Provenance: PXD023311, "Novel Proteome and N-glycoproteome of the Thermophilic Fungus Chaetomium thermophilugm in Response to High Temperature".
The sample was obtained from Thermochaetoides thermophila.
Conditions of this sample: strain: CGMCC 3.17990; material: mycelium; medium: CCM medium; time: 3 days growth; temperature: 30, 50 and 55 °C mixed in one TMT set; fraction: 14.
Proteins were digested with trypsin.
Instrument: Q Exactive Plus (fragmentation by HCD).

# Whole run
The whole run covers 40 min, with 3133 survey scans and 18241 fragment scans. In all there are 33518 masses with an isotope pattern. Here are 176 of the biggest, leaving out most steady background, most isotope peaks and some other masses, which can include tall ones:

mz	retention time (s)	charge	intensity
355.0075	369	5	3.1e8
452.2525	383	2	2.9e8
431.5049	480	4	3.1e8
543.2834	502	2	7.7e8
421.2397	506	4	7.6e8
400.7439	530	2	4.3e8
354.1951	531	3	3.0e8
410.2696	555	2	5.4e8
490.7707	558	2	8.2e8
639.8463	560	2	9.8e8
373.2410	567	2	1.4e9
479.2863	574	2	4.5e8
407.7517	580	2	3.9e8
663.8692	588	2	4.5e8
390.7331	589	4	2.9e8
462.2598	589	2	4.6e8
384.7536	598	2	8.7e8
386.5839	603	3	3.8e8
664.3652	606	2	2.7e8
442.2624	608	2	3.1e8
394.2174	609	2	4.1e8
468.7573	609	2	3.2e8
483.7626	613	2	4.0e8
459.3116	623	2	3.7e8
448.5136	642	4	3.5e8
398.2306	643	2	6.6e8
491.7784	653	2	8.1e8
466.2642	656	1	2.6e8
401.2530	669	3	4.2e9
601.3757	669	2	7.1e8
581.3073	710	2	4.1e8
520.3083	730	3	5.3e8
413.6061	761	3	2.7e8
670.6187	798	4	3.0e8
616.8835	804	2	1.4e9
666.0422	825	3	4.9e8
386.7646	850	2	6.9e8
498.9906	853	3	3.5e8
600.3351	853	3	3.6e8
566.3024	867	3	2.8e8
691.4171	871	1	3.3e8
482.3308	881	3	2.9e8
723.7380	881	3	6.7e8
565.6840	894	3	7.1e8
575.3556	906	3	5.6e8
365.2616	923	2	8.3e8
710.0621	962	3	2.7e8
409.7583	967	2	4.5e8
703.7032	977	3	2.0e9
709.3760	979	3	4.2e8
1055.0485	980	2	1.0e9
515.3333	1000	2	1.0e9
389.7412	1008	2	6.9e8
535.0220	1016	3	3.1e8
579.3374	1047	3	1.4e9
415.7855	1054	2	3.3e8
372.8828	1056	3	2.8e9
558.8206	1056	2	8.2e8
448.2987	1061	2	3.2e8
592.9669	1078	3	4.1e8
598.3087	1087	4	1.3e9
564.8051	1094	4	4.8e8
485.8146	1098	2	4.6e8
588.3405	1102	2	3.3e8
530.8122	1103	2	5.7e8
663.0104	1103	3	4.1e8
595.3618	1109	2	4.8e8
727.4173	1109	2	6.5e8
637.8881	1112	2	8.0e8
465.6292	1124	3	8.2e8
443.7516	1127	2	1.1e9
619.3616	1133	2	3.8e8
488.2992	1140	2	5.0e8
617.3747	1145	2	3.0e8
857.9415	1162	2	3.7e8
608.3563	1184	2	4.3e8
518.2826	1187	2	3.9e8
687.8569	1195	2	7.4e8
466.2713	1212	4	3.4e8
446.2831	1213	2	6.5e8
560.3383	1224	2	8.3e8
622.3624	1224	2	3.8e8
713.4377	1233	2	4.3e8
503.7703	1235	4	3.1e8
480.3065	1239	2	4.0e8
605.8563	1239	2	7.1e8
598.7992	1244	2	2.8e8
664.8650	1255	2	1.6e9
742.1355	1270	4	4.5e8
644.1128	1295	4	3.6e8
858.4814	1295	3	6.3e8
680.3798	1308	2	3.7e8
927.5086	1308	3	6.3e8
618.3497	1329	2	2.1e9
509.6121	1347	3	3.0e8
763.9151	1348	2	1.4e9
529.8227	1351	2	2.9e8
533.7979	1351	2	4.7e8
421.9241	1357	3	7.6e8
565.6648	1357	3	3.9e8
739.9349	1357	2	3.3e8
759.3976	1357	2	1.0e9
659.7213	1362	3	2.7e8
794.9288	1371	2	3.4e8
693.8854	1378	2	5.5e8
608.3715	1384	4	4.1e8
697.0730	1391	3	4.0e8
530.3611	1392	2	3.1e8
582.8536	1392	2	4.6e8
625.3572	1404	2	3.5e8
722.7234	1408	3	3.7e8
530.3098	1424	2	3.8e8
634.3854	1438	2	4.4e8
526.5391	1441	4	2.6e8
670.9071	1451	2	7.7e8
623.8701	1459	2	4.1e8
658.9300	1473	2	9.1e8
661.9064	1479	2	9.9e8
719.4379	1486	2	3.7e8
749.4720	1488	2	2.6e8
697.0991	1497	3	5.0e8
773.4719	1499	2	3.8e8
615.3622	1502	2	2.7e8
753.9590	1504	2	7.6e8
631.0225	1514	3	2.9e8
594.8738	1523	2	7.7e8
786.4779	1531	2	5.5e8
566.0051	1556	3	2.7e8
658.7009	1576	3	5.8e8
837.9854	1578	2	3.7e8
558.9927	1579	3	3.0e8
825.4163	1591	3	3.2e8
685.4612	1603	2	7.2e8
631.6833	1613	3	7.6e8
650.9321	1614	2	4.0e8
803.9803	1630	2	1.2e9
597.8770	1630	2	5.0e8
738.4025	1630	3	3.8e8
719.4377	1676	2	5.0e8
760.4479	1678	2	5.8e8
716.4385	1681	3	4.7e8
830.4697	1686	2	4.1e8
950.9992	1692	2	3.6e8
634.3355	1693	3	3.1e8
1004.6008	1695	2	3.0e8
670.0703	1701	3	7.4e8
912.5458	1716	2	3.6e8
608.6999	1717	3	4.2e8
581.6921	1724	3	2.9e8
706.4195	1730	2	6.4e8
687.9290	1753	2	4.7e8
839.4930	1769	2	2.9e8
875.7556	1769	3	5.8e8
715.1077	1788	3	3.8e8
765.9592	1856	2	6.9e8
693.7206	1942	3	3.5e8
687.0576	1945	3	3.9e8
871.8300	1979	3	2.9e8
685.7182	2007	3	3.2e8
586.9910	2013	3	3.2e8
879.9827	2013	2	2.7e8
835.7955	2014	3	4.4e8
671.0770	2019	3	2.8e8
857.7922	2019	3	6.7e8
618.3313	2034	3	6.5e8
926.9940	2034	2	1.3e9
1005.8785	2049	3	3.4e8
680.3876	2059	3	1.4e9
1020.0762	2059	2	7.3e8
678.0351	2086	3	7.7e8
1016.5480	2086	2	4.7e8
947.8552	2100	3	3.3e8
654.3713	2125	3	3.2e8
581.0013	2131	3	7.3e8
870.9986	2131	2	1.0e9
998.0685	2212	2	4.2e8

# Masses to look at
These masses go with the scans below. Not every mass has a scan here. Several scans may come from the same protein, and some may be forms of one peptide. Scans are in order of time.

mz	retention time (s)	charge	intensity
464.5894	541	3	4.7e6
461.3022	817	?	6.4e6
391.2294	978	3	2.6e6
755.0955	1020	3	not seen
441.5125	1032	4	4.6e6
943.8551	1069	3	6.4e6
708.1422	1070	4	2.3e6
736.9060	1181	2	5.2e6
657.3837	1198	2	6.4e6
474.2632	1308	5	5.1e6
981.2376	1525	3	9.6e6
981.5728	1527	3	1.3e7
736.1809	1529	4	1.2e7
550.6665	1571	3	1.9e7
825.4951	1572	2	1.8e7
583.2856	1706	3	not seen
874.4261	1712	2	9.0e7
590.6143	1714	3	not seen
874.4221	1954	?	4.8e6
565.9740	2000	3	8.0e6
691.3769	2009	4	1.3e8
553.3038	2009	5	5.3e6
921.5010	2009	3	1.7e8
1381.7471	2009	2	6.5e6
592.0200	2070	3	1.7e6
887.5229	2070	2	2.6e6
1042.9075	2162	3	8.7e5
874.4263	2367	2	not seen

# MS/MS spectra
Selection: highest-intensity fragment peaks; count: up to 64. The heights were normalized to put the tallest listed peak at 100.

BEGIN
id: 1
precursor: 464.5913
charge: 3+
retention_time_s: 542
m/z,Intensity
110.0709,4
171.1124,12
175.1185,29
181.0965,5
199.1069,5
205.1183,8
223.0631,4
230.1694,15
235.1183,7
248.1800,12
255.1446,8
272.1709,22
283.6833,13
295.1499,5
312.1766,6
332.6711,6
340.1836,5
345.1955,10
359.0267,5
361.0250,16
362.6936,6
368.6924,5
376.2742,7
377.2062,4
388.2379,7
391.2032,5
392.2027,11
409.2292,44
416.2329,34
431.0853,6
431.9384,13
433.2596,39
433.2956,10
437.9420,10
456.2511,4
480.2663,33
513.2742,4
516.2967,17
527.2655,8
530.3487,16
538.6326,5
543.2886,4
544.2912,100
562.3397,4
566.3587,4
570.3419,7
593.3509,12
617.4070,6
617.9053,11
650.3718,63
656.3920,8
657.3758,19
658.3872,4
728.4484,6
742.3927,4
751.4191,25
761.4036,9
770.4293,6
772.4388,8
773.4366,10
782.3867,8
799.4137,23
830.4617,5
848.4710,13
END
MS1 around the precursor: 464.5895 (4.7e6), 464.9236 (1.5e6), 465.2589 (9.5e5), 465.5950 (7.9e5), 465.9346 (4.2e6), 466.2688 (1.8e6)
Ions assigned: Imm-H (110.07) | int GL (171.11) | y1+ (175.12) | int PT-H2O (181.10) | int PT (199.11) | y3++ (205.12) | cleaved tag (230.17) | int PH (235.12) | y2-NH3+ (295.15) | y2+ (312.18) | b1+ (345.20) | a2+ (388.24) | y3-NH3+ (392.20) | y3+ (409.23) | b2+ (416.23) | y4+ (480.27) | a3+ (516.30) | b3-NH3+ (527.27) | b3+ (544.29) | y5+ (593.35) | y6+ (650.37) | b5+ (742.39) | y7+ (751.42) | b6-NH3+ (782.39) | b6+ (799.41) | y8-H2O+ (830.46) | y8+ (848.47)
Proposed peptide: [+229.1629]-DAQPTGLAPHR (almost certain)
Source protein: Uncharacterized protein (CTHT_0025330, G0S5Y1, Chaetomium thermophilum)

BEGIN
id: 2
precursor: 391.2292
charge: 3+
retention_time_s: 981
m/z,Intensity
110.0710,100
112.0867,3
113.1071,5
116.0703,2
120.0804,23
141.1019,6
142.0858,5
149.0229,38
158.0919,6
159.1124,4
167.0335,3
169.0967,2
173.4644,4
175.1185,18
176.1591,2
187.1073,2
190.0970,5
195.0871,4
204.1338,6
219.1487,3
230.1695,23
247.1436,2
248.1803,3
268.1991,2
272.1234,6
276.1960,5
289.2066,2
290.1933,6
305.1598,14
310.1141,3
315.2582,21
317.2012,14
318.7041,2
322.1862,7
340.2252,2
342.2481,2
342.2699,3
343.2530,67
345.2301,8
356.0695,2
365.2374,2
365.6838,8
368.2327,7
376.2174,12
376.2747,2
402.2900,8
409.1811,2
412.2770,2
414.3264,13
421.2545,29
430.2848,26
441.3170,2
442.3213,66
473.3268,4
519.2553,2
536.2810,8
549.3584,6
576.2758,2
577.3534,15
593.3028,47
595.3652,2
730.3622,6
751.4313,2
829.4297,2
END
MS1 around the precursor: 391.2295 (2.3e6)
Ions assigned: Imm-H (110.07) | Imm-R-NH3 (112.09) | Imm-F (120.08) | y1-NH3+ (158.09) | y1+ (175.12) | int HG (195.09) | int VF-CO (219.15) | cleaved tag (230.17) | int VF (247.14) | int GDV (272.12) | b3++ (290.19) | y2-NH3+ (305.16) | int HGD (310.11) | a1+ (315.26) | b4++ (318.70) | y2+ (322.19) | b1+ (343.25) | y6++ (365.68) | b5++ (376.22) | int VHGD (409.18) | a2+ (414.33) | y3+ (421.25) | b2+ (442.32) | y4-NH3+ (519.26) | y4+ (536.28) | y5-NH3+ (576.28) | y5+ (593.30) | y6+ (730.36) | b5+ (751.43) | y7+ (829.43)
Proposed peptide: [+229.1629]-LVHGDVFR (almost certain)
Source protein: Transmembrane 9 superfamily member (CTHT_0037530, G0S7Z3, Chaetomium thermophilum)

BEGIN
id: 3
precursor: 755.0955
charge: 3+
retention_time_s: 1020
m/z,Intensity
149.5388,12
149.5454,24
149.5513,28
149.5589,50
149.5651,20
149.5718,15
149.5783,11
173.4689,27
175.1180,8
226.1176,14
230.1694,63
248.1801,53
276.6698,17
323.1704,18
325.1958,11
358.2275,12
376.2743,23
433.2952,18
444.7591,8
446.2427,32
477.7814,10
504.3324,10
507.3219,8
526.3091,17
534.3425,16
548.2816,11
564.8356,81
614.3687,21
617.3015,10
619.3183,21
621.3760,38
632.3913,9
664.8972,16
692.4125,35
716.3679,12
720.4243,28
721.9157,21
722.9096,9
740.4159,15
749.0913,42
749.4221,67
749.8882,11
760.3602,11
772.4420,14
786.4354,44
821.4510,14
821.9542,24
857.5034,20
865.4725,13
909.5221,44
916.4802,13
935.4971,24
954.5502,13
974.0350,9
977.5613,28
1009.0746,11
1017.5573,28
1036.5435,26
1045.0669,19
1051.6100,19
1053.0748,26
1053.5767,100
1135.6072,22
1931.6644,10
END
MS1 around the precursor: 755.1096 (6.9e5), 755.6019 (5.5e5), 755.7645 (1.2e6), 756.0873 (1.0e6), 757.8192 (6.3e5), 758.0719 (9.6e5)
Ions assigned: cleaved tag (230.17) | y1+ (376.27) | y2+ (433.30) | b2+ (446.24) | b5++ (507.32) | y3+ (534.34) | b6++ (564.84) | b7++ (614.37) | y4+ (621.38) | b8++ (664.90) | y5+ (692.41) | b9++ (721.92) | precursor-H2O+++ (749.09) | precursor-NH3+++ (749.42) | b10++ (786.44) | y6+ (821.45) | b11++ (821.95) | b12++ (865.47) | y13++ (909.52) | y7+ (935.50) | y14++ (974.04) | y8+ (1036.54) | y9+ (1135.61)
Proposed peptide: [+229.1629]-SEPLK[+229.1629]DVTNEASTGK[+229.1629] (almost certain)
Source protein: RRM domain-containing protein (CTHT_0034440, G0S6C7, Chaetomium thermophilum)

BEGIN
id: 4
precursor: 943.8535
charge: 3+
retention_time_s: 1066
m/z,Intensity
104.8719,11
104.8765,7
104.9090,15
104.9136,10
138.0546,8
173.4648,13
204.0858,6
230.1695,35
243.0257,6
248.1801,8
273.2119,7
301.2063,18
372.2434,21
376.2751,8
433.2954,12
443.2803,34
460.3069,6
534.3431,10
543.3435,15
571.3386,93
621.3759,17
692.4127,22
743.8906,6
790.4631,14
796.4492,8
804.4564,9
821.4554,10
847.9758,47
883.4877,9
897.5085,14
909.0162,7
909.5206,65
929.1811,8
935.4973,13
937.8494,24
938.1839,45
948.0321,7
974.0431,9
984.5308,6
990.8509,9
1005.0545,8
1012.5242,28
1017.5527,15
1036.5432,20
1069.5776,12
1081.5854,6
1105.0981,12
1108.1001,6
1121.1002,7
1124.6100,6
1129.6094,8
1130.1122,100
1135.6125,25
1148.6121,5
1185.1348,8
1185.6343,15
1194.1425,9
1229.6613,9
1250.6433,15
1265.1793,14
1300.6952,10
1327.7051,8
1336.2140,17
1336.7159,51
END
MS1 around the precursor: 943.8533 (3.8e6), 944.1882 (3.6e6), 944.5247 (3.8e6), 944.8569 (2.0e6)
Compared with scan 3, the neutral mass is about 566.27 Da heavier. The peaks in common include that scan's y4+, y5+, y6+, y7+, y8+, y9+, y13++ and y14++. Shifted by that mass, divided by the ion's charge: scan 3's b2+ to 1012.52 (b8+ here), b5++ to 790.46 (b11++ here), b6++ to 847.98 (b12++ here), b7++ to 897.51 (b13++ here), b8++ to 948.03 (b14++ here).
Ions assigned: cleaved tag (230.17) | a1+ (273.21) | b1+ (301.21) | b2+ (372.24) | y1+ (376.28) | y2+ (433.30) | b3+ (443.28) | y3+ (534.34) | a4+ (543.34) | b4+ (571.34) | y4+ (621.38) | y5+ (692.41) | b11++ (790.46) | b6+ (796.45) | y11++ (804.46) | y6+ (821.46) | b12++ (847.98) | b7+ (883.49) | b13++ (897.51) | y13++ (909.52) | y7+ (935.50) | precursor-H2O+++ (937.85) | precursor-NH3+++ (938.18) | b14++ (948.03) | y14++ (974.04) | a8+ (984.53) | b15++ (1005.05) | b8+ (1012.52) | y15++ (1017.55) | y8+ (1036.54) | b16++ (1069.58) | y16++ (1081.59) | b17++ (1105.10) | y17-H2O++ (1121.10) | y17++ (1130.11) | y9+ (1135.61) | b18++ (1148.61) | y18-H2O++ (1185.13) | y18-NH3++ (1185.63) | y18++ (1194.14) | y19++ (1229.66) | y10+ (1250.64) | y20++ (1265.18)
Proposed peptide: [+229.1629]-AAAQPQSEPLK[+229.1629]DVTNEASTGK[+229.1629] (almost certain)
Source protein: RRM domain-containing protein (CTHT_0034440, G0S6C7, Chaetomium thermophilum)

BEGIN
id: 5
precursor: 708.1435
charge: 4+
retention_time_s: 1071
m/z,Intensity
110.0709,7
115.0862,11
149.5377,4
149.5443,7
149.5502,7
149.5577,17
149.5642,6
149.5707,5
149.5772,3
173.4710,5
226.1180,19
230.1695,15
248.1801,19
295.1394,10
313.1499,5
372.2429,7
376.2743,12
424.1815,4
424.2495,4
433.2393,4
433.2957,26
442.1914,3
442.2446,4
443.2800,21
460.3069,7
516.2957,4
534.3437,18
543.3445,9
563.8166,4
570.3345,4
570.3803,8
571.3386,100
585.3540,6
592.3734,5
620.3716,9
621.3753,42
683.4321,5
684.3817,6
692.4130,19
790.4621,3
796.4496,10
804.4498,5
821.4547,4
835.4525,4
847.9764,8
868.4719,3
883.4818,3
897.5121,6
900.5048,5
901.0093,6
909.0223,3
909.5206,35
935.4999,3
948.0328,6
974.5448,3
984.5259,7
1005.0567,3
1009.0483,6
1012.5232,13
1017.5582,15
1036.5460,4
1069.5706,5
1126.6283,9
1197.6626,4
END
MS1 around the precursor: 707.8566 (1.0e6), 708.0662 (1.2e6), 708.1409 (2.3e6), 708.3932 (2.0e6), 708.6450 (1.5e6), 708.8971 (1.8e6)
Same neutral mass as scan 4, at another charge and at about the same time. Recurring here: that scan's y4+, y5+, y6+, y7+, y8+, y11++, y13++ and y15++.
Ions assigned: int QP (226.12) | cleaved tag (230.17) | int PQS-H2O (295.14) | int PQS (313.15) | b2+ (372.24) | y1+ (376.27) | y2+ (433.30) | int PQSE (442.19) | b3+ (443.28) | y3+ (534.34) | a4+ (543.34) | b4+ (571.34) | y4+ (621.38) | int PLK[+229.1629]D (683.43) | y5+ (692.41) | b11++ (790.46) | b6+ (796.45) | y11++ (804.45) | y6+ (821.45) | b12++ (847.98) | b7+ (883.48) | b13++ (897.51) | y13-NH3++ (901.01) | y13++ (909.52) | y7+ (935.50) | b14++ (948.03) | a8+ (984.53) | b15++ (1005.06) | y15-NH3++ (1009.05) | b8+ (1012.52) | y15++ (1017.56) | y8+ (1036.55) | b16++ (1069.57)
Proposed peptide: [+229.1629]-AAAQPQSEPLK[+229.1629]DVTNEASTGK[+229.1629] (almost certain)
Source protein: RRM domain-containing protein (CTHT_0034440, G0S6C7, Chaetomium thermophilum)

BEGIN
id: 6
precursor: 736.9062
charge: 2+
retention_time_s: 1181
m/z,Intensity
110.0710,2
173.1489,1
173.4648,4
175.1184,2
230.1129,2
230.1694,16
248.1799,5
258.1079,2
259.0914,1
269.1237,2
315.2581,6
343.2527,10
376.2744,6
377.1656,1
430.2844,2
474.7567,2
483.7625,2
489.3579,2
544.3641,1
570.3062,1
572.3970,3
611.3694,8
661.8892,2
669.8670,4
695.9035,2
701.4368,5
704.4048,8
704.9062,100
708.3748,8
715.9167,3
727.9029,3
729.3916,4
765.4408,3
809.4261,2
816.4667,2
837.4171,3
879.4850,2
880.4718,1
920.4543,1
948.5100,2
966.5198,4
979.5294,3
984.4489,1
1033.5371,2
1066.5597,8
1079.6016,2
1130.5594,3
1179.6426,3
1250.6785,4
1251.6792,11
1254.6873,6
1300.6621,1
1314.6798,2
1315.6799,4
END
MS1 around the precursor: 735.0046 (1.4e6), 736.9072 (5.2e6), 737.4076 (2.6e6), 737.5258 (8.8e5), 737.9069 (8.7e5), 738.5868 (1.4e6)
Ions assigned: cleaved tag (230.17) | a1+ (315.26) | b1+ (343.25) | y1+ (376.27) | b2+ (430.28) | y2+ (489.36) | y3-CH4SO+ (572.40) | y4-CH4SO+ (701.44) | precursor-CH4SO++ (704.91) | b4+ (708.37) | precursor-H2O++ (727.90) | y4+ (765.44) | a5+ (809.43) | y5-CH4SO+ (816.47) | b5+ (837.42) | b6-CH4SO+ (920.45) | y6-CH4SO+ (979.53) | b6+ (984.45) | b7-CH4SO+ (1033.54) | y7-CH4SO+ (1066.56) | y7+ (1130.56)
Proposed peptide: [+229.1629]-ISYDEM[+15.9949]LK[+229.1629] (almost certain)
Source protein: Calcium-binding protein NCS-1 (CTHT_0030160, G0S3P8, Chaetomium thermophilum)

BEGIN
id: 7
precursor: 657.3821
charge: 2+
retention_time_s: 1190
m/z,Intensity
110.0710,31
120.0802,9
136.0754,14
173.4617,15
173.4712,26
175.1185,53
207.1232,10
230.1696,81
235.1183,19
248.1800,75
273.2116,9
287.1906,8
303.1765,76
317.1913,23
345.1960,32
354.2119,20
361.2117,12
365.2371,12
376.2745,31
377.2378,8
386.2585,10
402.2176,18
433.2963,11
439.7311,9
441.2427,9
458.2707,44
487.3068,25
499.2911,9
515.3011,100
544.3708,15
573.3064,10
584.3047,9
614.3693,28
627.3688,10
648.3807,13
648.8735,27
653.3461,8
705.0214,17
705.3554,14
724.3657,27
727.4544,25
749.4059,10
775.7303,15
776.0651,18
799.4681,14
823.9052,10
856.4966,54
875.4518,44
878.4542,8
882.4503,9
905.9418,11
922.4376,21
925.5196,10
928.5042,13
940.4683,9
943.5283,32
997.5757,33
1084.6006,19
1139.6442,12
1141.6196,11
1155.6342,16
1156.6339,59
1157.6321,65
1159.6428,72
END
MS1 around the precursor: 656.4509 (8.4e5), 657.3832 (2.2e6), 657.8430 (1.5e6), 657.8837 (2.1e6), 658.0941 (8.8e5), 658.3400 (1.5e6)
Ions assigned: y1+ (175.12) | cleaved tag (230.17) | b1+ (287.19) | y3-NH3+ (354.21) | b2+ (386.26) | y4-NH3+ (441.24) | y4+ (458.27) | a3+ (487.31) | b3+ (515.30) | b4+ (614.37) | precursor-H2O++ (648.38) | precursor-NH3++ (648.87) | b5+ (727.45) | y7+ (799.47) | b6+ (856.50) | b7-H2O+ (925.52) | y8+ (928.50) | b7+ (943.53) | b9+ (1139.64)
Proposed peptide: [+229.1629]-GVEVLESPVR (almost certain)
Source protein: Altered inheritance of mitochondria protein 32 (CTHT_0067630, G0SGU7, Chaetomium thermophilum)

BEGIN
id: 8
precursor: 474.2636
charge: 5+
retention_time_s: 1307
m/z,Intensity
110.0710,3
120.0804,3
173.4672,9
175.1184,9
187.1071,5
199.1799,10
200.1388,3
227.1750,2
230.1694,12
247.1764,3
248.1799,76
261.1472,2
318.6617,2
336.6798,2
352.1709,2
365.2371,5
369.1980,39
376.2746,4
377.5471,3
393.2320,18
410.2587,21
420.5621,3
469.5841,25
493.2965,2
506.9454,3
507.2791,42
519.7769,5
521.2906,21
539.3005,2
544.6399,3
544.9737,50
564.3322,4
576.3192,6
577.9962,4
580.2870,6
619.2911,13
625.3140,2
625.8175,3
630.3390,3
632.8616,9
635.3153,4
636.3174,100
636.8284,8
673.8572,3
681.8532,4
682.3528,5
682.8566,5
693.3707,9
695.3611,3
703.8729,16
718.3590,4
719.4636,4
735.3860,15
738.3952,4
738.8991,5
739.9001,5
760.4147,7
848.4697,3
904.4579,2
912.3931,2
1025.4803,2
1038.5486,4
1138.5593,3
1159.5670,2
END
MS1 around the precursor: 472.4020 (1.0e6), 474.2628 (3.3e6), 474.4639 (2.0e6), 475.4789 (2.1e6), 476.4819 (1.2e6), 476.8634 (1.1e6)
Ions assigned: none
Proposed peptide: no peptide assigned

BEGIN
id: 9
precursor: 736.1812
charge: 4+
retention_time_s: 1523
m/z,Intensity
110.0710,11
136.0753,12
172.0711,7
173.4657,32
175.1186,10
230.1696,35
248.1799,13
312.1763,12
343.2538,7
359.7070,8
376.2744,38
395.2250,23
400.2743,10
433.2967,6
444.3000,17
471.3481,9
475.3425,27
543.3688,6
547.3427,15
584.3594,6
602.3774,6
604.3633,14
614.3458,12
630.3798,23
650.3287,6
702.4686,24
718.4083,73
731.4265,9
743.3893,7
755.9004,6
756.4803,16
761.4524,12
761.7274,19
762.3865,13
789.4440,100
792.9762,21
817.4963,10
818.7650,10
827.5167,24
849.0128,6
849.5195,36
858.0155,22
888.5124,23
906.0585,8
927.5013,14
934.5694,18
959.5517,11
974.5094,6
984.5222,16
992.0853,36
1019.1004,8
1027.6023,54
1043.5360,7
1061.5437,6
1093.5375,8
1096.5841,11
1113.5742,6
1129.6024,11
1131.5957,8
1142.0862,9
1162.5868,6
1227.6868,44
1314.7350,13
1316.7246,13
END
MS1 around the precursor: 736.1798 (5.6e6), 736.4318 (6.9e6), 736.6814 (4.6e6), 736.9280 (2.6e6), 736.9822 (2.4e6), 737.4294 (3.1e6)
Ions assigned: int GN (172.07) | cleaved tag (230.17) | y1+ (376.27) | b2+ (400.27) | int LK[+229.1629] (471.35) | y2+ (475.34) | b3+ (547.34) | b4+ (604.36) | y10++ (614.35) | y5+ (702.47) | b5+ (718.41) | a6+ (761.45) | b6+ (789.44) | y11++ (792.98) | y6+ (817.50) | b13-H2O++ (849.01) | y12++ (849.52) | b13++ (858.02) | b7+ (888.51) | y13++ (906.06) | y14++ (934.57) | b8+ (959.55) | y15++ (992.09) | y16++ (1027.60) | b10+ (1131.60) | y10+ (1227.69)
Proposed peptide: [+229.1629]-VAFGNAVAN[+0.9840]GILK[+229.1629]PGQQDGGIVK[+229.1629] (almost certain)
Source protein: Cytidine deaminase (CTHT_0057810, G0SCN0, Chaetomium thermophilum)

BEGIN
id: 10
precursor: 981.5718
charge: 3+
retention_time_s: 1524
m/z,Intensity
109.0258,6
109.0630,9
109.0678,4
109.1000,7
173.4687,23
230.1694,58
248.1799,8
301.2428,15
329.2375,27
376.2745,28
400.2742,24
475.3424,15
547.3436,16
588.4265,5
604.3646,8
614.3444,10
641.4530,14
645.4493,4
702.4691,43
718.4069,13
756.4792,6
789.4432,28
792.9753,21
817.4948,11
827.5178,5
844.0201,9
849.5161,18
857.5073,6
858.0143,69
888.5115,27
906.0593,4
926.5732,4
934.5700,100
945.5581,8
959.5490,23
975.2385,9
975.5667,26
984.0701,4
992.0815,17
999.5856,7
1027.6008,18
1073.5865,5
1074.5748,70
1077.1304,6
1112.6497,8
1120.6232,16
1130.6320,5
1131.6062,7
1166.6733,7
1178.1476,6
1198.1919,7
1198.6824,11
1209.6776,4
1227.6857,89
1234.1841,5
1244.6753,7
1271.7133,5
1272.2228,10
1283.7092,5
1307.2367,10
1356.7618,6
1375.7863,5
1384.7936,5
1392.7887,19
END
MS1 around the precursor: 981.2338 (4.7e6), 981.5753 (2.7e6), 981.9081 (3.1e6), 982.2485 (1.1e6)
Ions assigned: cleaved tag (230.17) | a1+ (301.24) | b1+ (329.24) | y1+ (376.27) | b2+ (400.27) | y2+ (475.34) | b3+ (547.34) | y3+ (588.43) | b4+ (604.36) | y10++ (614.34) | int GILK[+229.1629] (641.45) | y4+ (645.45) | y5+ (702.47) | b5+ (718.41) | b6+ (789.44) | y11++ (792.98) | y6+ (817.49) | y12++ (849.52) | b13++ (858.01) | b7+ (888.51) | y13++ (906.06) | y14++ (934.57) | y7+ (945.56) | b8+ (959.55) | precursor-H2O+++ (975.24) | precursor-NH3+++ (975.57) | y15++ (992.08) | y16++ (1027.60) | b9+ (1074.57) | y17++ (1077.13) | y18++ (1112.65) | b18++ (1120.62) | y9+ (1130.63) | b10+ (1131.61) | y20++ (1198.19) | y10-H2O+ (1209.68) | y10+ (1227.69) | b21++ (1234.18) | b11+ (1244.68) | y21++ (1271.71) | y21++ M+1 (1272.22) | b22++ (1283.71) | y22++ (1307.24)
Proposed peptide: [+229.1629]-VAFGNAVAN[+0.9840]GILK[+229.1629]PGQQDGGIVK[+229.1629] selected as M+1 (highly likely)
Source protein: Cytidine deaminase (CTHT_0057810, G0SCN0, Chaetomium thermophilum)

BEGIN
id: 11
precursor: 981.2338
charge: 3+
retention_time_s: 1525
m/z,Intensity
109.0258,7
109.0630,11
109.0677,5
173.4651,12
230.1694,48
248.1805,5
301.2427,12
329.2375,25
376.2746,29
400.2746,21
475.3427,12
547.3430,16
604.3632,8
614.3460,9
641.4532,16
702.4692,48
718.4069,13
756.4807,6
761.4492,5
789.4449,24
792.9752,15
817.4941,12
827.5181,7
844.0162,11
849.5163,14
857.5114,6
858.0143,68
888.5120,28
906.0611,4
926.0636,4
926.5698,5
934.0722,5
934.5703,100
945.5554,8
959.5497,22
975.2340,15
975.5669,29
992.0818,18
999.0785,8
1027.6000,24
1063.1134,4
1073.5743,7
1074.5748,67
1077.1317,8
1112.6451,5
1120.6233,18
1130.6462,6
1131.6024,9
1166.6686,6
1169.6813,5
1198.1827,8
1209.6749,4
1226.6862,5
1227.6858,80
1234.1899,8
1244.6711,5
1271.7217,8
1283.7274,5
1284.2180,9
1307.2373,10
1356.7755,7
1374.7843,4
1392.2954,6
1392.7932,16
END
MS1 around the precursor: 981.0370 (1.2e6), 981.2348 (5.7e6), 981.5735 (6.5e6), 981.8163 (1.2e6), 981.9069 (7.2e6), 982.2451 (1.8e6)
Same neutral mass as scan 9, in a different charge state and at about the same time. Recurring here: scan 9's y10+, y10++, y11++, y12++, y13++, y14++, y15++ and y16++.
Ions assigned: cleaved tag (230.17) | a1+ (301.24) | b1+ (329.24) | y1+ (376.27) | b2+ (400.27) | y2+ (475.34) | b3+ (547.34) | b4+ (604.36) | y10++ (614.35) | int GILK[+229.1629] (641.45) | y5+ (702.47) | b5+ (718.41) | a6+ (761.45) | b6+ (789.44) | y11++ (792.98) | y6+ (817.49) | y12++ (849.52) | b13++ (858.01) | b7+ (888.51) | y13++ (906.06) | y14++ (934.57) | y7+ (945.56) | b8+ (959.55) | precursor-H2O+++ (975.23) | precursor-NH3+++ (975.57) | y15++ (992.08) | b16++ (999.08) | y16++ (1027.60) | b17++ (1063.11) | b9+ (1074.57) | y17++ (1077.13) | y18++ (1112.65) | b18++ (1120.62) | b10+ (1131.60) | y19++ (1169.68) | y20++ (1198.18) | y10-H2O+ (1209.67) | y10+ (1227.69) | b21++ (1234.19) | b11+ (1244.67) | y21++ (1271.72) | b22++ (1283.73) | b22++ M+1 (1284.22) | y22++ (1307.24)
Proposed peptide: [+229.1629]-VAFGNAVAN[+0.9840]GILK[+229.1629]PGQQDGGIVK[+229.1629] (almost certain)
Source protein: Cytidine deaminase (CTHT_0057810, G0SCN0, Chaetomium thermophilum)

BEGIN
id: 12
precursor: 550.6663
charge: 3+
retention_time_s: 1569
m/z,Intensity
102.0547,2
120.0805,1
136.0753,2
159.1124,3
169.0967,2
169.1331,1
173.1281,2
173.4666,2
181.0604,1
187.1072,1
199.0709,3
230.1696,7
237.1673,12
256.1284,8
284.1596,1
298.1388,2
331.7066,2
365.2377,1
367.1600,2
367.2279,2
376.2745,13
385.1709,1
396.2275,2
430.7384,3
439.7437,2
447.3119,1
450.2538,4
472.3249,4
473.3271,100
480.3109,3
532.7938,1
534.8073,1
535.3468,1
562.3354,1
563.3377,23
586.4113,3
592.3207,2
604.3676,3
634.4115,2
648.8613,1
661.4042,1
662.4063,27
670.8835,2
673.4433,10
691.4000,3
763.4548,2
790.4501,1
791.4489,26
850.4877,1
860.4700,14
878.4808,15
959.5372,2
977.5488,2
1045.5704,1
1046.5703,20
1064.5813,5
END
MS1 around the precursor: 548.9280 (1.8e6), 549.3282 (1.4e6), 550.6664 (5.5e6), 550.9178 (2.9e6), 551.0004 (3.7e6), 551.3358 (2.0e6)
Ions assigned: Imm-E (102.05) | Imm-Y (136.08) | int SV-CO (159.11) | int SV-H2O (169.10) | int SV (187.11) | cleaved tag (230.17) | y2++ (237.17) | y1+ (376.27) | b2+ (450.25) | y2+ (473.33) | a3+ (535.35) | b3+ (563.34) | y3+ (586.41) | a4+ (634.41) | b4+ (662.41) | y4+ (673.44) | a5+ (763.45) | b5+ (791.45) | a6+ (850.49) | b6-H2O+ (860.47) | b6+ (878.48) | b7-H2O+ (959.54) | b7+ (977.55) | b8-H2O+ (1046.57) | b8+ (1064.58)
Proposed peptide: [+229.1629]-GYLVESVSIPK[+229.1629] (almost certain)
Source protein: RRM domain-containing protein (CTHT_0034440, G0S6C7, Chaetomium thermophilum)

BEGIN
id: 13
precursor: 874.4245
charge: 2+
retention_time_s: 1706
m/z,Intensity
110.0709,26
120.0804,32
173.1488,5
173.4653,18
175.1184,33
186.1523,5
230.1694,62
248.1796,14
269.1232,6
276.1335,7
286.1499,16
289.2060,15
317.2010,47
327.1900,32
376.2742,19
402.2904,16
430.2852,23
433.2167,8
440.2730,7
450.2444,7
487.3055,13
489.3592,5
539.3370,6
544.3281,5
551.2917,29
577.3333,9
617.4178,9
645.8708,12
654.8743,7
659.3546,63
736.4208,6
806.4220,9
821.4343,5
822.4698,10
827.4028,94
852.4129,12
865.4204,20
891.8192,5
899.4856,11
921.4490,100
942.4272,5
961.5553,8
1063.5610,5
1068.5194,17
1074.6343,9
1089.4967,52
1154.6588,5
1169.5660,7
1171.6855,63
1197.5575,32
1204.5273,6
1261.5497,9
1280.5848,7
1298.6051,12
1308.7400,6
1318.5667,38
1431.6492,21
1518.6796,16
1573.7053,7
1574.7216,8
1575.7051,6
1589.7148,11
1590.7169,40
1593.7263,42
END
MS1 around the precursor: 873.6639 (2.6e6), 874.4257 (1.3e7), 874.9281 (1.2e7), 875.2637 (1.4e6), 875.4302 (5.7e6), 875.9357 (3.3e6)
Ions assigned: Imm-F (120.08) | y1+ (175.12) | cleaved tag (230.17) | int FQ (276.13) | y2-NH3+ (286.15) | a1+ (289.21) | b1+ (317.20) | a2+ (402.29) | b2+ (430.29) | y3-NH3+ (433.22) | y3+ (450.24) | b3+ (487.31) | b4+ (544.33) | y4+ (551.29) | b5+ (659.35) | b6+ (806.42) | y6+ (827.40) | precursor-H2O++ (865.42) | b7+ (921.45) | y7+ (942.43) | b8+ (1068.52) | y8+ (1089.50) | a9+ (1169.57) | b9+ (1197.56) | y9+ (1204.53) | y10+ (1261.55) | b10-H2O+ (1280.58) | b10+ (1298.61) | y11+ (1318.57) | y12+ (1431.65)
Proposed peptide: [+229.1629]-SIGGDFDFETFQR (almost certain)
Source protein: Calmodulin (CTHT_0036700, G0S7L0, Chaetomium thermophilum)

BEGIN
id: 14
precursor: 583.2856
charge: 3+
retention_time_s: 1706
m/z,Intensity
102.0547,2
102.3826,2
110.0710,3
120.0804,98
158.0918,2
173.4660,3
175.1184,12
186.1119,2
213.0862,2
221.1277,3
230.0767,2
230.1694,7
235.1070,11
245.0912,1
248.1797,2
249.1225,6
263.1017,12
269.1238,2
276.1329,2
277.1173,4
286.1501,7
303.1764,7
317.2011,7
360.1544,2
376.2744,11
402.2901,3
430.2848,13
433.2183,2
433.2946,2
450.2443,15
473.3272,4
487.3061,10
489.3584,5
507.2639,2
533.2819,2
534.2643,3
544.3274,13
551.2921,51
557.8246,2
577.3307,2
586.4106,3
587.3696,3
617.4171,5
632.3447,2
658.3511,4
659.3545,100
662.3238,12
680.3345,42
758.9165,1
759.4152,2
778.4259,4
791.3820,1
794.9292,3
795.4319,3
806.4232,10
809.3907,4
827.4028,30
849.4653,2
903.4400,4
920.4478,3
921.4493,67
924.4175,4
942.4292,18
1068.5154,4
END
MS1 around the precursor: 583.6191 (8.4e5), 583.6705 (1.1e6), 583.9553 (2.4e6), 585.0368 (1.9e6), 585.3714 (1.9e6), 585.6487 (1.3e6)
The same neutral mass as scan 13, in a different charge state and at about the same time. Recurring here: scan 13's b6+, b7+, b8+, y1+, y3+, y4+, y6+ and y7+.
Ions assigned: Imm-E (102.05) | Imm-F (120.08) | y1-NH3+ (158.09) | y1+ (175.12) | int TF-CO (221.13) | int GGD (230.08) | cleaved tag (230.17) | int DF-CO (235.11) | int TF (249.12) | int DF (263.10) | int FQ (276.13) | int FE (277.12) | y2-NH3+ (286.15) | y2+ (303.18) | b1+ (317.20) | a2+ (402.29) | b2+ (430.28) | y3-NH3+ (433.22) | y3+ (450.24) | b3+ (487.31) | y4-H2O+ (533.28) | y4-NH3+ (534.26) | b4+ (544.33) | y4+ (551.29) | b5+ (659.35) | y5-H2O+ (662.32) | y5+ (680.33) | a6+ (778.43) | b6+ (806.42) | y6-H2O+ (809.39) | y6+ (827.40) | b7-H2O+ (903.44) | b7+ (921.45) | y7-H2O+ (924.42) | y7+ (942.43) | b8+ (1068.52)
Proposed peptide: [+229.1629]-SIGGDFDFETFQR (almost certain)
Source protein: Calmodulin (CTHT_0036700, G0S7L0, Chaetomium thermophilum)

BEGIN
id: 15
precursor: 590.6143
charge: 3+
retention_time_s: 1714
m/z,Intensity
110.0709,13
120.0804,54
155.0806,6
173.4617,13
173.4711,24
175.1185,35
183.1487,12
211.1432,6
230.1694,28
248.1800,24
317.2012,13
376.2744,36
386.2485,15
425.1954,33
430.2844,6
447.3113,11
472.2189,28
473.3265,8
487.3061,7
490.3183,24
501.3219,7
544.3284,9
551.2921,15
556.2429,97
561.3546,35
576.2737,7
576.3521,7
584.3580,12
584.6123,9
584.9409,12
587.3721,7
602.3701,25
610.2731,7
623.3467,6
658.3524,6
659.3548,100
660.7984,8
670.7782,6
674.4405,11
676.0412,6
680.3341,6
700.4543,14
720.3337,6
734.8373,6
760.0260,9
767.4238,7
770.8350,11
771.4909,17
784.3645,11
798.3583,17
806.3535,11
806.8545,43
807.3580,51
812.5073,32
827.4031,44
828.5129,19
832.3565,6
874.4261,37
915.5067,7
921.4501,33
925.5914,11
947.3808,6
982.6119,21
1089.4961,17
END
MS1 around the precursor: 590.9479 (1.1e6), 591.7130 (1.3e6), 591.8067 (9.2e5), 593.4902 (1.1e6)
Compared with scan 14, this peptide measures about 21.99 Da heavier. Shared peaks include scan 14's b2+, b3+, b4+, b5+, y1+, y4+, y5+ and y6+.
Ions assigned: Imm-F (120.08) | y1+ (175.12) | cleaved tag (230.17) | b1+ (317.20) | b2+ (430.28) | b3+ (487.31) | b4+ (544.33) | y4+ (551.29) | y8++ (556.24) | precursor-H2O+++ (584.61) | precursor-NH3+++ (584.94) | b5+ (659.35) | y11++ (670.78) | y5+ (680.33) | y6+ (827.40) | y7-NH3+ (947.38)
Proposed peptide: [+229.1629]-SIGGDFDFETFQR with a sodium ion in place of a proton (+21.982 Da) (unlocalised) (highly likely)
Source protein: Calmodulin (CTHT_0036700, G0S7L0, Chaetomium thermophilum)

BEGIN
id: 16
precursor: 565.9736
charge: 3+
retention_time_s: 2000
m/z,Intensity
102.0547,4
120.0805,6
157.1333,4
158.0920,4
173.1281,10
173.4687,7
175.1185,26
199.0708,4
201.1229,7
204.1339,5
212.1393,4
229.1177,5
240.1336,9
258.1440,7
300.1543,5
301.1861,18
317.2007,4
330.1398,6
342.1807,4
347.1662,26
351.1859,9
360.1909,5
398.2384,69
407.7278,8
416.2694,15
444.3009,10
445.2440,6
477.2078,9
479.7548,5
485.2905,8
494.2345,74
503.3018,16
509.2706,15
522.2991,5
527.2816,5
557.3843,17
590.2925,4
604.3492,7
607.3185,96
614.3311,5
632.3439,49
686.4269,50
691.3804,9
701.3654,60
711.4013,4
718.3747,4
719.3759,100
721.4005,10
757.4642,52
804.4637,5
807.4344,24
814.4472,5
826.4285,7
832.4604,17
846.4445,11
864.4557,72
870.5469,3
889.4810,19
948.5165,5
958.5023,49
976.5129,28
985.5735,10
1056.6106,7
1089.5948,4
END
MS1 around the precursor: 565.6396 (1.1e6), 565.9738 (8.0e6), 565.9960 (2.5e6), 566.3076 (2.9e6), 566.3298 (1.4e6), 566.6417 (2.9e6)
Ions assigned: Imm-E (102.05) | Imm-F (120.08) | y1-NH3+ (158.09) | int SL-CO (173.13) | y1+ (175.12) | int SL (201.12) | int SLG-H2O (240.13) | int SLG (258.14) | b1+ (317.20) | y3-NH3+ (330.14) | y3+ (347.17) | b2+ (416.27) | y4-NH3+ (477.21) | b3-H2O+ (485.29) | y4+ (494.23) | b3+ (503.30) | y5-NH3+ (590.29) | a4+ (604.35) | y5+ (607.32) | b4-H2O+ (614.33) | b4+ (632.34) | a5+ (691.38) | b5-H2O+ (701.37) | b5+ (719.38) | a6+ (804.46) | y7+ (807.43) | b6-H2O+ (814.45) | b6+ (832.46) | y8-H2O+ (846.44) | y8+ (864.46) | b7+ (889.48) | a8+ (948.52) | b8-H2O+ (958.50) | b8+ (976.51) | b9+ (1089.59)
Proposed peptide: [+229.1629]-SVSESLGSILFGDR (almost certain)
Source protein: Transmembrane 9 superfamily member (CTHT_0037530, G0S7Z3, Chaetomium thermophilum)

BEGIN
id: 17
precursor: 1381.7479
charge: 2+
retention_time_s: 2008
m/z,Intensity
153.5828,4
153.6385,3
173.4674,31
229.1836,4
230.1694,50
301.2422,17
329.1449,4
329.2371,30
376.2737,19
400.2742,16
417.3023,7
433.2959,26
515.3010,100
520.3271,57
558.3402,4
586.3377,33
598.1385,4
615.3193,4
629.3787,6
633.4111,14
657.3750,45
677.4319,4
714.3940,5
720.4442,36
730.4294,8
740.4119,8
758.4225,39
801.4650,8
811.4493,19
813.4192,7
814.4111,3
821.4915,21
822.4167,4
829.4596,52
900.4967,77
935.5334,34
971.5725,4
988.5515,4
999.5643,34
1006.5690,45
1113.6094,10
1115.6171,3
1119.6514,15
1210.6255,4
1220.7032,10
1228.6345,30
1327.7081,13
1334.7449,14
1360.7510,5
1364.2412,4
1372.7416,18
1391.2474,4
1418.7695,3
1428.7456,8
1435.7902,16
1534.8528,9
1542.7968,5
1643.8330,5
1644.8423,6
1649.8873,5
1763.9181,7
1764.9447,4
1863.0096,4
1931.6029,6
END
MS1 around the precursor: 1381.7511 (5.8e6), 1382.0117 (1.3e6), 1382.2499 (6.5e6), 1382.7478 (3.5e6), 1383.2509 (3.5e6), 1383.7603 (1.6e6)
Ions assigned: cleaved tag (230.17) | a1+ (301.24) | int VND (329.14) | b1+ (329.24) | y1+ (376.27) | b2+ (400.27) | y2+ (433.30) | b3+ (515.30) | y3+ (520.33) | a4+ (558.34) | b4+ (586.34) | a5+ (629.38) | y4+ (633.41) | b5+ (657.38) | y5+ (720.44) | a6+ (730.43) | b6-H2O+ (740.41) | b6+ (758.42) | a7+ (801.47) | b7-H2O+ (811.45) | y6+ (821.49) | b7+ (829.46) | b8+ (900.50) | y7+ (935.53) | a9+ (971.57) | y8-H2O+ (988.55) | b9+ (999.56) | y8+ (1006.57) | b10+ (1113.61) | y9+ (1119.65) | b11-H2O+ (1210.63) | y10+ (1220.70) | b11+ (1228.63) | b12+ (1327.71) | y11+ (1334.74) | precursor-H2O++ (1372.74) | y12-NH3+ (1418.77) | b13+ (1428.75) | y12+ (1435.79) | y13+ (1534.85) | b14+ (1542.80) | b15+ (1643.83) | b15+ M+1 (1644.84) | y14+ (1649.89) | y15+ (1763.92) | y16+ (1863.01)
Proposed peptide: [+229.1629]-VADAATAAVNDVTNTLANTSISGK[+229.1629] (almost certain)
Source protein: RRM domain-containing protein (CTHT_0034440, G0S6C7, Chaetomium thermophilum)

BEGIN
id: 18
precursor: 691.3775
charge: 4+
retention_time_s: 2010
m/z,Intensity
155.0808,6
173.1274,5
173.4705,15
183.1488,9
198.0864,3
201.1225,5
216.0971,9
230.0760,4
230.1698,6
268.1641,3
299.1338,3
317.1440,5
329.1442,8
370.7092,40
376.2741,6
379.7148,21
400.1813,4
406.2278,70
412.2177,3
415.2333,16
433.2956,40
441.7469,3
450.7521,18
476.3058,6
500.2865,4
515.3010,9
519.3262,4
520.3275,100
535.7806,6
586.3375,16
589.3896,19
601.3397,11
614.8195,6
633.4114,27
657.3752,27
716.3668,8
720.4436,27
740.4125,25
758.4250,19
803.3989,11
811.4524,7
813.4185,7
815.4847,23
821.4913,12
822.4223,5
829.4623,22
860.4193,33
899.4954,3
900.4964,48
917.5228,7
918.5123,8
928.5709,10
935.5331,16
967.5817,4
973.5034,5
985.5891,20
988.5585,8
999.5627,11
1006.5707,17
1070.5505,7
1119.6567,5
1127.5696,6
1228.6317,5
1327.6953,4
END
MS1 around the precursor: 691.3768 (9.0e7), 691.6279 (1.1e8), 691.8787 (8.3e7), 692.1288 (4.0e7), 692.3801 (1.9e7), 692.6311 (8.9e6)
Same neutral mass as scan 17, in a different charge state and at about the same time. Recurring here: that scan's y2+, y3+, y4+, y5+, y6+, y7+, y8+ and y9+.
Ions assigned: int VT-CO (173.13) | int TN-H2O (198.09) | int VT (201.12) | int TN (216.10) | int ND (230.08) | cleaved tag (230.17) | int TNT-H2O (299.13) | int TNT (317.14) | int VND (329.14) | y1+ (376.27) | int AVND (400.18) | y2+ (433.30) | b3+ (515.30) | y3+ (520.33) | b4+ (586.34) | y4+ (633.41) | b5+ (657.38) | y5+ (720.44) | b6-H2O+ (740.41) | b6+ (758.43) | b7-H2O+ (811.45) | y6+ (821.49) | b7+ (829.46) | b8+ (900.50) | y7-H2O+ (917.52) | y7-NH3+ (918.51) | y7+ (935.53) | y8-H2O+ (988.56) | b9+ (999.56) | y8+ (1006.57) | y9+ (1119.66) | b11+ (1228.63) | b12+ (1327.70)
Proposed peptide: [+229.1629]-VADAATAAVNDVTNTLANTSISGK[+229.1629] (almost certain)
Source protein: RRM domain-containing protein (CTHT_0034440, G0S6C7, Chaetomium thermophilum)

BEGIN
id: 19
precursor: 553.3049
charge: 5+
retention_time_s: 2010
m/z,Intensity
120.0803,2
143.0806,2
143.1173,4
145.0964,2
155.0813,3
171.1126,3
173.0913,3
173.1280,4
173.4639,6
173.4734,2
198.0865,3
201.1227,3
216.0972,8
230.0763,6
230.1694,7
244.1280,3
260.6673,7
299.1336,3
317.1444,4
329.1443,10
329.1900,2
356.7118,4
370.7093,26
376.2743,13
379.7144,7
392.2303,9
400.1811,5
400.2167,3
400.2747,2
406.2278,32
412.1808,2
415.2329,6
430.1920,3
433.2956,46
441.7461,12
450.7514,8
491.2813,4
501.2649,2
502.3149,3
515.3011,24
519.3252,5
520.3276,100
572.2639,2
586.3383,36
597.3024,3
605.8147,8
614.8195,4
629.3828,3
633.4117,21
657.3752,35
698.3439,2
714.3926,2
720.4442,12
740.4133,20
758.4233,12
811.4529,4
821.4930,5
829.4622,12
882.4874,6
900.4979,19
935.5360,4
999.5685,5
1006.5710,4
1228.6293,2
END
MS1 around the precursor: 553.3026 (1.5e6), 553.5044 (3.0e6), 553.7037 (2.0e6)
The same neutral mass as scan 17, in a different charge state and at about the same time. Recurring here: scan 17's y1+, y2+, y3+, y4+, y5+, y6+, y7+ and y8+.
Ions assigned: int AA (143.08) | int AV-CO (143.12) | int AT-CO (145.10) | int AT-H2O (155.08) | int AV (171.11) | int AT (173.09) | int VT-CO (173.13) | int TN-H2O (198.09) | int VT (201.12) | int TN (216.10) | int ND (230.08) | cleaved tag (230.17) | int AAT (244.13) | y3++ (260.67) | int TNT-H2O (299.13) | int TNT (317.14) | int VND (329.14) | y1+ (376.27) | int AVND (400.18) | int NTLA (400.22) | b2+ (400.27) | int NDVT (430.19) | y2+ (433.30) | y3-H2O+ (502.31) | b3+ (515.30) | y3+ (520.33) | b4+ (586.34) | a5+ (629.38) | y4+ (633.41) | b5+ (657.38) | y5+ (720.44) | b6-H2O+ (740.41) | b6+ (758.42) | b7-H2O+ (811.45) | y6+ (821.49) | b7+ (829.46) | b8+ (900.50) | y7+ (935.54) | b9+ (999.57) | y8+ (1006.57) | b11+ (1228.63)
Proposed peptide: [+229.1629]-VADAATAAVNDVTNTLANTSISGK[+229.1629] (almost certain)
Source protein: RRM domain-containing protein (CTHT_0034440, G0S6C7, Chaetomium thermophilum)

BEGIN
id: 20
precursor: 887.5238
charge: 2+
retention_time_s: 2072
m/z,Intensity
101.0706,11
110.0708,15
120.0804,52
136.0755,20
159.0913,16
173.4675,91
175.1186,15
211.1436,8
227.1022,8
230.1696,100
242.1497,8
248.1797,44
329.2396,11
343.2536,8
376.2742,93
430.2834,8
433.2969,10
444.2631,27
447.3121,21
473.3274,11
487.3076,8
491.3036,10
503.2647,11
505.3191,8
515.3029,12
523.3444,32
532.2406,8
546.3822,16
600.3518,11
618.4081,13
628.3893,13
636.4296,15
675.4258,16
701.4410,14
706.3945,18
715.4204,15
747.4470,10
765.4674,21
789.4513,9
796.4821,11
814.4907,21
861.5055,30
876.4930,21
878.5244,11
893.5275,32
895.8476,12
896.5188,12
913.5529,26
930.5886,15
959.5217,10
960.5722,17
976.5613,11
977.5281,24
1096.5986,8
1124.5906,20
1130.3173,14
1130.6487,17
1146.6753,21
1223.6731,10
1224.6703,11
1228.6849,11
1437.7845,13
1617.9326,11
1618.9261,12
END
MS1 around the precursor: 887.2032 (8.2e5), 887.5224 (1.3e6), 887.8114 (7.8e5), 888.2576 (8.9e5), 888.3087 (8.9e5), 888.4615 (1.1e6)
Ions assigned: Imm-W (159.09) | cleaved tag (230.17) | b1+ (329.24) | y1+ (376.27) | y2+ (433.30) | b2+ (444.26) | a3+ (487.31) | b3+ (515.30) | y3+ (546.38) | b4+ (628.39) | y4+ (675.43) | b5+ (715.42) | b6-H2O+ (796.48) | b6+ (814.49) | y5+ (861.51) | precursor-H2O++ (878.52) | b7+ (913.55) | y6+ (960.57) | y8+ (1146.68) | b9+ (1228.68)
Proposed peptide: [+229.1629]-VDALSVVWEIGK[+229.1629] (almost certain)
Source protein: Aminoglycoside phosphotransferase domain-containing protein (CTHT_0039530, G0S4B0, Chaetomium thermophilum)

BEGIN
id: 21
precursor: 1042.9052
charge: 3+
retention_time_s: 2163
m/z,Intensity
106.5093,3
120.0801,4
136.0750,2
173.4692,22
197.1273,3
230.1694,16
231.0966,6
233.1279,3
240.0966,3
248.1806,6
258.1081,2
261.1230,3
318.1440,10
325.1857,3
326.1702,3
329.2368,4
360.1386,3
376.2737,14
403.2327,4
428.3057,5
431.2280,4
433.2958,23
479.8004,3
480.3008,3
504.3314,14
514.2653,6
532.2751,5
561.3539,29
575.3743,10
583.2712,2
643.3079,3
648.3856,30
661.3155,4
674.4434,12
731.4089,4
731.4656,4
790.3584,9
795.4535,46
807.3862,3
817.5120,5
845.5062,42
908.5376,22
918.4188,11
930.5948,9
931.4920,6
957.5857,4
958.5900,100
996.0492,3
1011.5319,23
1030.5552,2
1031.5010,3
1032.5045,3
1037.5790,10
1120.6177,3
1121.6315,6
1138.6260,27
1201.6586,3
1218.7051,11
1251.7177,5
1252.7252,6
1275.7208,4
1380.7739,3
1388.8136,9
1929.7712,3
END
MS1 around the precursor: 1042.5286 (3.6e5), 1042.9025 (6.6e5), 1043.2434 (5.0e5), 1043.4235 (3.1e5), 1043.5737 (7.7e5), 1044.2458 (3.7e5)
Ions assigned: Imm-F (120.08) | Imm-Y (136.08) | cleaved tag (230.17) | int TE (231.10) | int PY-CO (233.13) | int EQ-H2O (240.10) | int EQ (258.11) | int PY (261.12) | int PYG (318.14) | int NIP (325.19) | b1+ (329.24) | int TEE (360.14) | y1+ (376.27) | int VFVG (403.23) | b2+ (428.31) | int IPYG (431.23) | y2+ (433.30) | y3+ (504.33) | int PYGLT (532.28) | y4+ (561.35) | b3+ (575.37) | y5+ (648.39) | int PYGLTE (661.32) | b4+ (674.44) | b5+ (731.47) | y6+ (795.45) | a6+ (817.51) | b6+ (845.51) | y7+ (908.54) | a7+ (930.59) | b7+ (958.59) | y8+ (1037.58) | y9-H2O+ (1120.62) | y9+ (1138.63) | b9+ (1218.71) | y10+ (1251.72) | y10+ M+1 (1252.73) | b10+ (1275.72) | b11+ (1388.81)
Proposed peptide: [+229.1629]-VVFVGNIPYGLTEEQITEIFSGAGK[+229.1629] (almost certain)
Source protein: Putative polyadenylation factor (CTHT_0057470, G0SCJ6, Chaetomium thermophilum)

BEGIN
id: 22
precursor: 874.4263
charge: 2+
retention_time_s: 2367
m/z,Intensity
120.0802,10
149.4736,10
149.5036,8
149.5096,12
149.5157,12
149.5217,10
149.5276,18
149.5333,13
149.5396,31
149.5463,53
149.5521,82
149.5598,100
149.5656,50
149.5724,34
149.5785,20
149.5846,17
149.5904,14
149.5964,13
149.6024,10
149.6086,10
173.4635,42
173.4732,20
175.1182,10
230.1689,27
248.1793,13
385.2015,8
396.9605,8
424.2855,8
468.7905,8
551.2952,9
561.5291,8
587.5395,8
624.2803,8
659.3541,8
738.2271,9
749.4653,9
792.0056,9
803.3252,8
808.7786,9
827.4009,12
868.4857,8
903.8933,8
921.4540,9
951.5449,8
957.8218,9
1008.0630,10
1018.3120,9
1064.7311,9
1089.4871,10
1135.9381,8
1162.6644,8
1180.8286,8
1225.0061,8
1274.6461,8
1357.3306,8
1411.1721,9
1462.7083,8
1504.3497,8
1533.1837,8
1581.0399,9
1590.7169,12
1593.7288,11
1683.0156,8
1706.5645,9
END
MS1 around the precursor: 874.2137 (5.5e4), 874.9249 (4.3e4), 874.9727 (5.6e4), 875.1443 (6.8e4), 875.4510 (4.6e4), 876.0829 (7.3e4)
The same neutral mass as scan 14, at another charge, but 11 min later. Shared peaks include that scan's b5+, b7+, y1+, y4+ and y6+.
Ions assigned: Imm-F (120.08) | y1+ (175.12) | cleaved tag (230.17) | y4+ (551.30) | b5+ (659.35) | y6+ (827.40) | b7+ (921.45) | y8+ (1089.49)
Proposed peptide: [+229.1629]-SIGGDFDFETFQR (highly likely)
Source protein: Calmodulin (CTHT_0036700, G0S7L0, Chaetomium thermophilum)

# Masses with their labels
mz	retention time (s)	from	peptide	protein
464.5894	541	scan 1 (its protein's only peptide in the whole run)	[+229.1629]-DAQPTGLAPHR	Uncharacterized protein (G0S5Y1) (rests on one peptide)
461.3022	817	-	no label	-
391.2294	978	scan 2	[+229.1629]-LVHGDVFR	Transmembrane 9 superfamily member (G0S7Z3)
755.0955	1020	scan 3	[+229.1629]-SEPLK[+229.1629]DVTNEASTGK[+229.1629]	RRM domain-containing protein (G0S6C7)
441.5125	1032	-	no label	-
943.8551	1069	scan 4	[+229.1629]-AAAQPQSEPLK[+229.1629]DVTNEASTGK[+229.1629]	RRM domain-containing protein (G0S6C7)
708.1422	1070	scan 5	[+229.1629]-AAAQPQSEPLK[+229.1629]DVTNEASTGK[+229.1629]	RRM domain-containing protein (G0S6C7)
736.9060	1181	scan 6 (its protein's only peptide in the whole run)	[+229.1629]-ISYDEM[+15.9949]LK[+229.1629]	Calcium-binding protein NCS-1 (G0S3P8) (rests on one peptide)
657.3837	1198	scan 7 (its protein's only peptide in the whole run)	[+229.1629]-GVEVLESPVR	Altered inheritance of mitochondria protein 32 (G0SGU7) (rests on one peptide)
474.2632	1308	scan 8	no label	-
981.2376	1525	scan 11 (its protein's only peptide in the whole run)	[+229.1629]-VAFGNAVAN[+0.9840]GILK[+229.1629]PGQQDGGIVK[+229.1629]	Cytidine deaminase (G0SCN0) (rests on one peptide)
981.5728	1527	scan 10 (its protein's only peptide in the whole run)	[+229.1629]-VAFGNAVAN[+0.9840]GILK[+229.1629]PGQQDGGIVK[+229.1629] selected as M+1	Cytidine deaminase (G0SCN0) (rests on one peptide)
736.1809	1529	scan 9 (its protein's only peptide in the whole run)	[+229.1629]-VAFGNAVAN[+0.9840]GILK[+229.1629]PGQQDGGIVK[+229.1629]	Cytidine deaminase (G0SCN0) (rests on one peptide)
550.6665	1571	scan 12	[+229.1629]-GYLVESVSIPK[+229.1629]	RRM domain-containing protein (G0S6C7)
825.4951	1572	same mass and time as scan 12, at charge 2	[+229.1629]-GYLVESVSIPK[+229.1629]	RRM domain-containing protein (G0S6C7)
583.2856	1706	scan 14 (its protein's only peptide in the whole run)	[+229.1629]-SIGGDFDFETFQR	Calmodulin (G0S7L0) (rests on one peptide)
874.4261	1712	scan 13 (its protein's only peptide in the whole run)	[+229.1629]-SIGGDFDFETFQR	Calmodulin (G0S7L0) (rests on one peptide)
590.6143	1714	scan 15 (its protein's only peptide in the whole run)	[+229.1629]-SIGGDFDFETFQR with a sodium ion in place of a proton (+21.982 Da); the site is not settled	Calmodulin (G0S7L0) (rests on one peptide)
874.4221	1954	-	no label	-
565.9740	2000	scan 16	[+229.1629]-SVSESLGSILFGDR	Transmembrane 9 superfamily member (G0S7Z3)
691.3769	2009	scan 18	[+229.1629]-VADAATAAVNDVTNTLANTSISGK[+229.1629]	RRM domain-containing protein (G0S6C7)
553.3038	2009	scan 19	[+229.1629]-VADAATAAVNDVTNTLANTSISGK[+229.1629]	RRM domain-containing protein (G0S6C7)
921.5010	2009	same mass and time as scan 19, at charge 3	[+229.1629]-VADAATAAVNDVTNTLANTSISGK[+229.1629]	RRM domain-containing protein (G0S6C7)
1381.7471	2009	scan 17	[+229.1629]-VADAATAAVNDVTNTLANTSISGK[+229.1629]	RRM domain-containing protein (G0S6C7)
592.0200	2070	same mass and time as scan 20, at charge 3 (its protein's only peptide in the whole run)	[+229.1629]-VDALSVVWEIGK[+229.1629]	Aminoglycoside phosphotransferase domain-containing protein (G0S4B0) (rests on one peptide)
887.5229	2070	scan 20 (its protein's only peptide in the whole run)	[+229.1629]-VDALSVVWEIGK[+229.1629]	Aminoglycoside phosphotransferase domain-containing protein (G0S4B0) (rests on one peptide)
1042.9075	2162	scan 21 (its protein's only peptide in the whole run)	[+229.1629]-VVFVGNIPYGLTEEQITEIFSGAGK[+229.1629]	Putative polyadenylation factor (G0SCJ6) (rests on one peptide)
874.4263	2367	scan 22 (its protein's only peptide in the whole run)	[+229.1629]-SIGGDFDFETFQR	Calmodulin (G0S7L0) (rests on one peptide)

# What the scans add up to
- Scans 2 and 16: 2 peptides of Transmembrane 9 superfamily member (CTHT_0037530, G0S7Z3, Chaetomium thermophilum). These scans cover residues 83-96 and 332-339 of its 645 residues.
- Scans 3, 4, 5, 12, 17, 18 and 19: 4 peptides of RRM domain-containing protein (CTHT_0034440, G0S6C7, Chaetomium thermophilum). These scans cover residues 8-31, 75-85 and 193-213 of its 369 residues.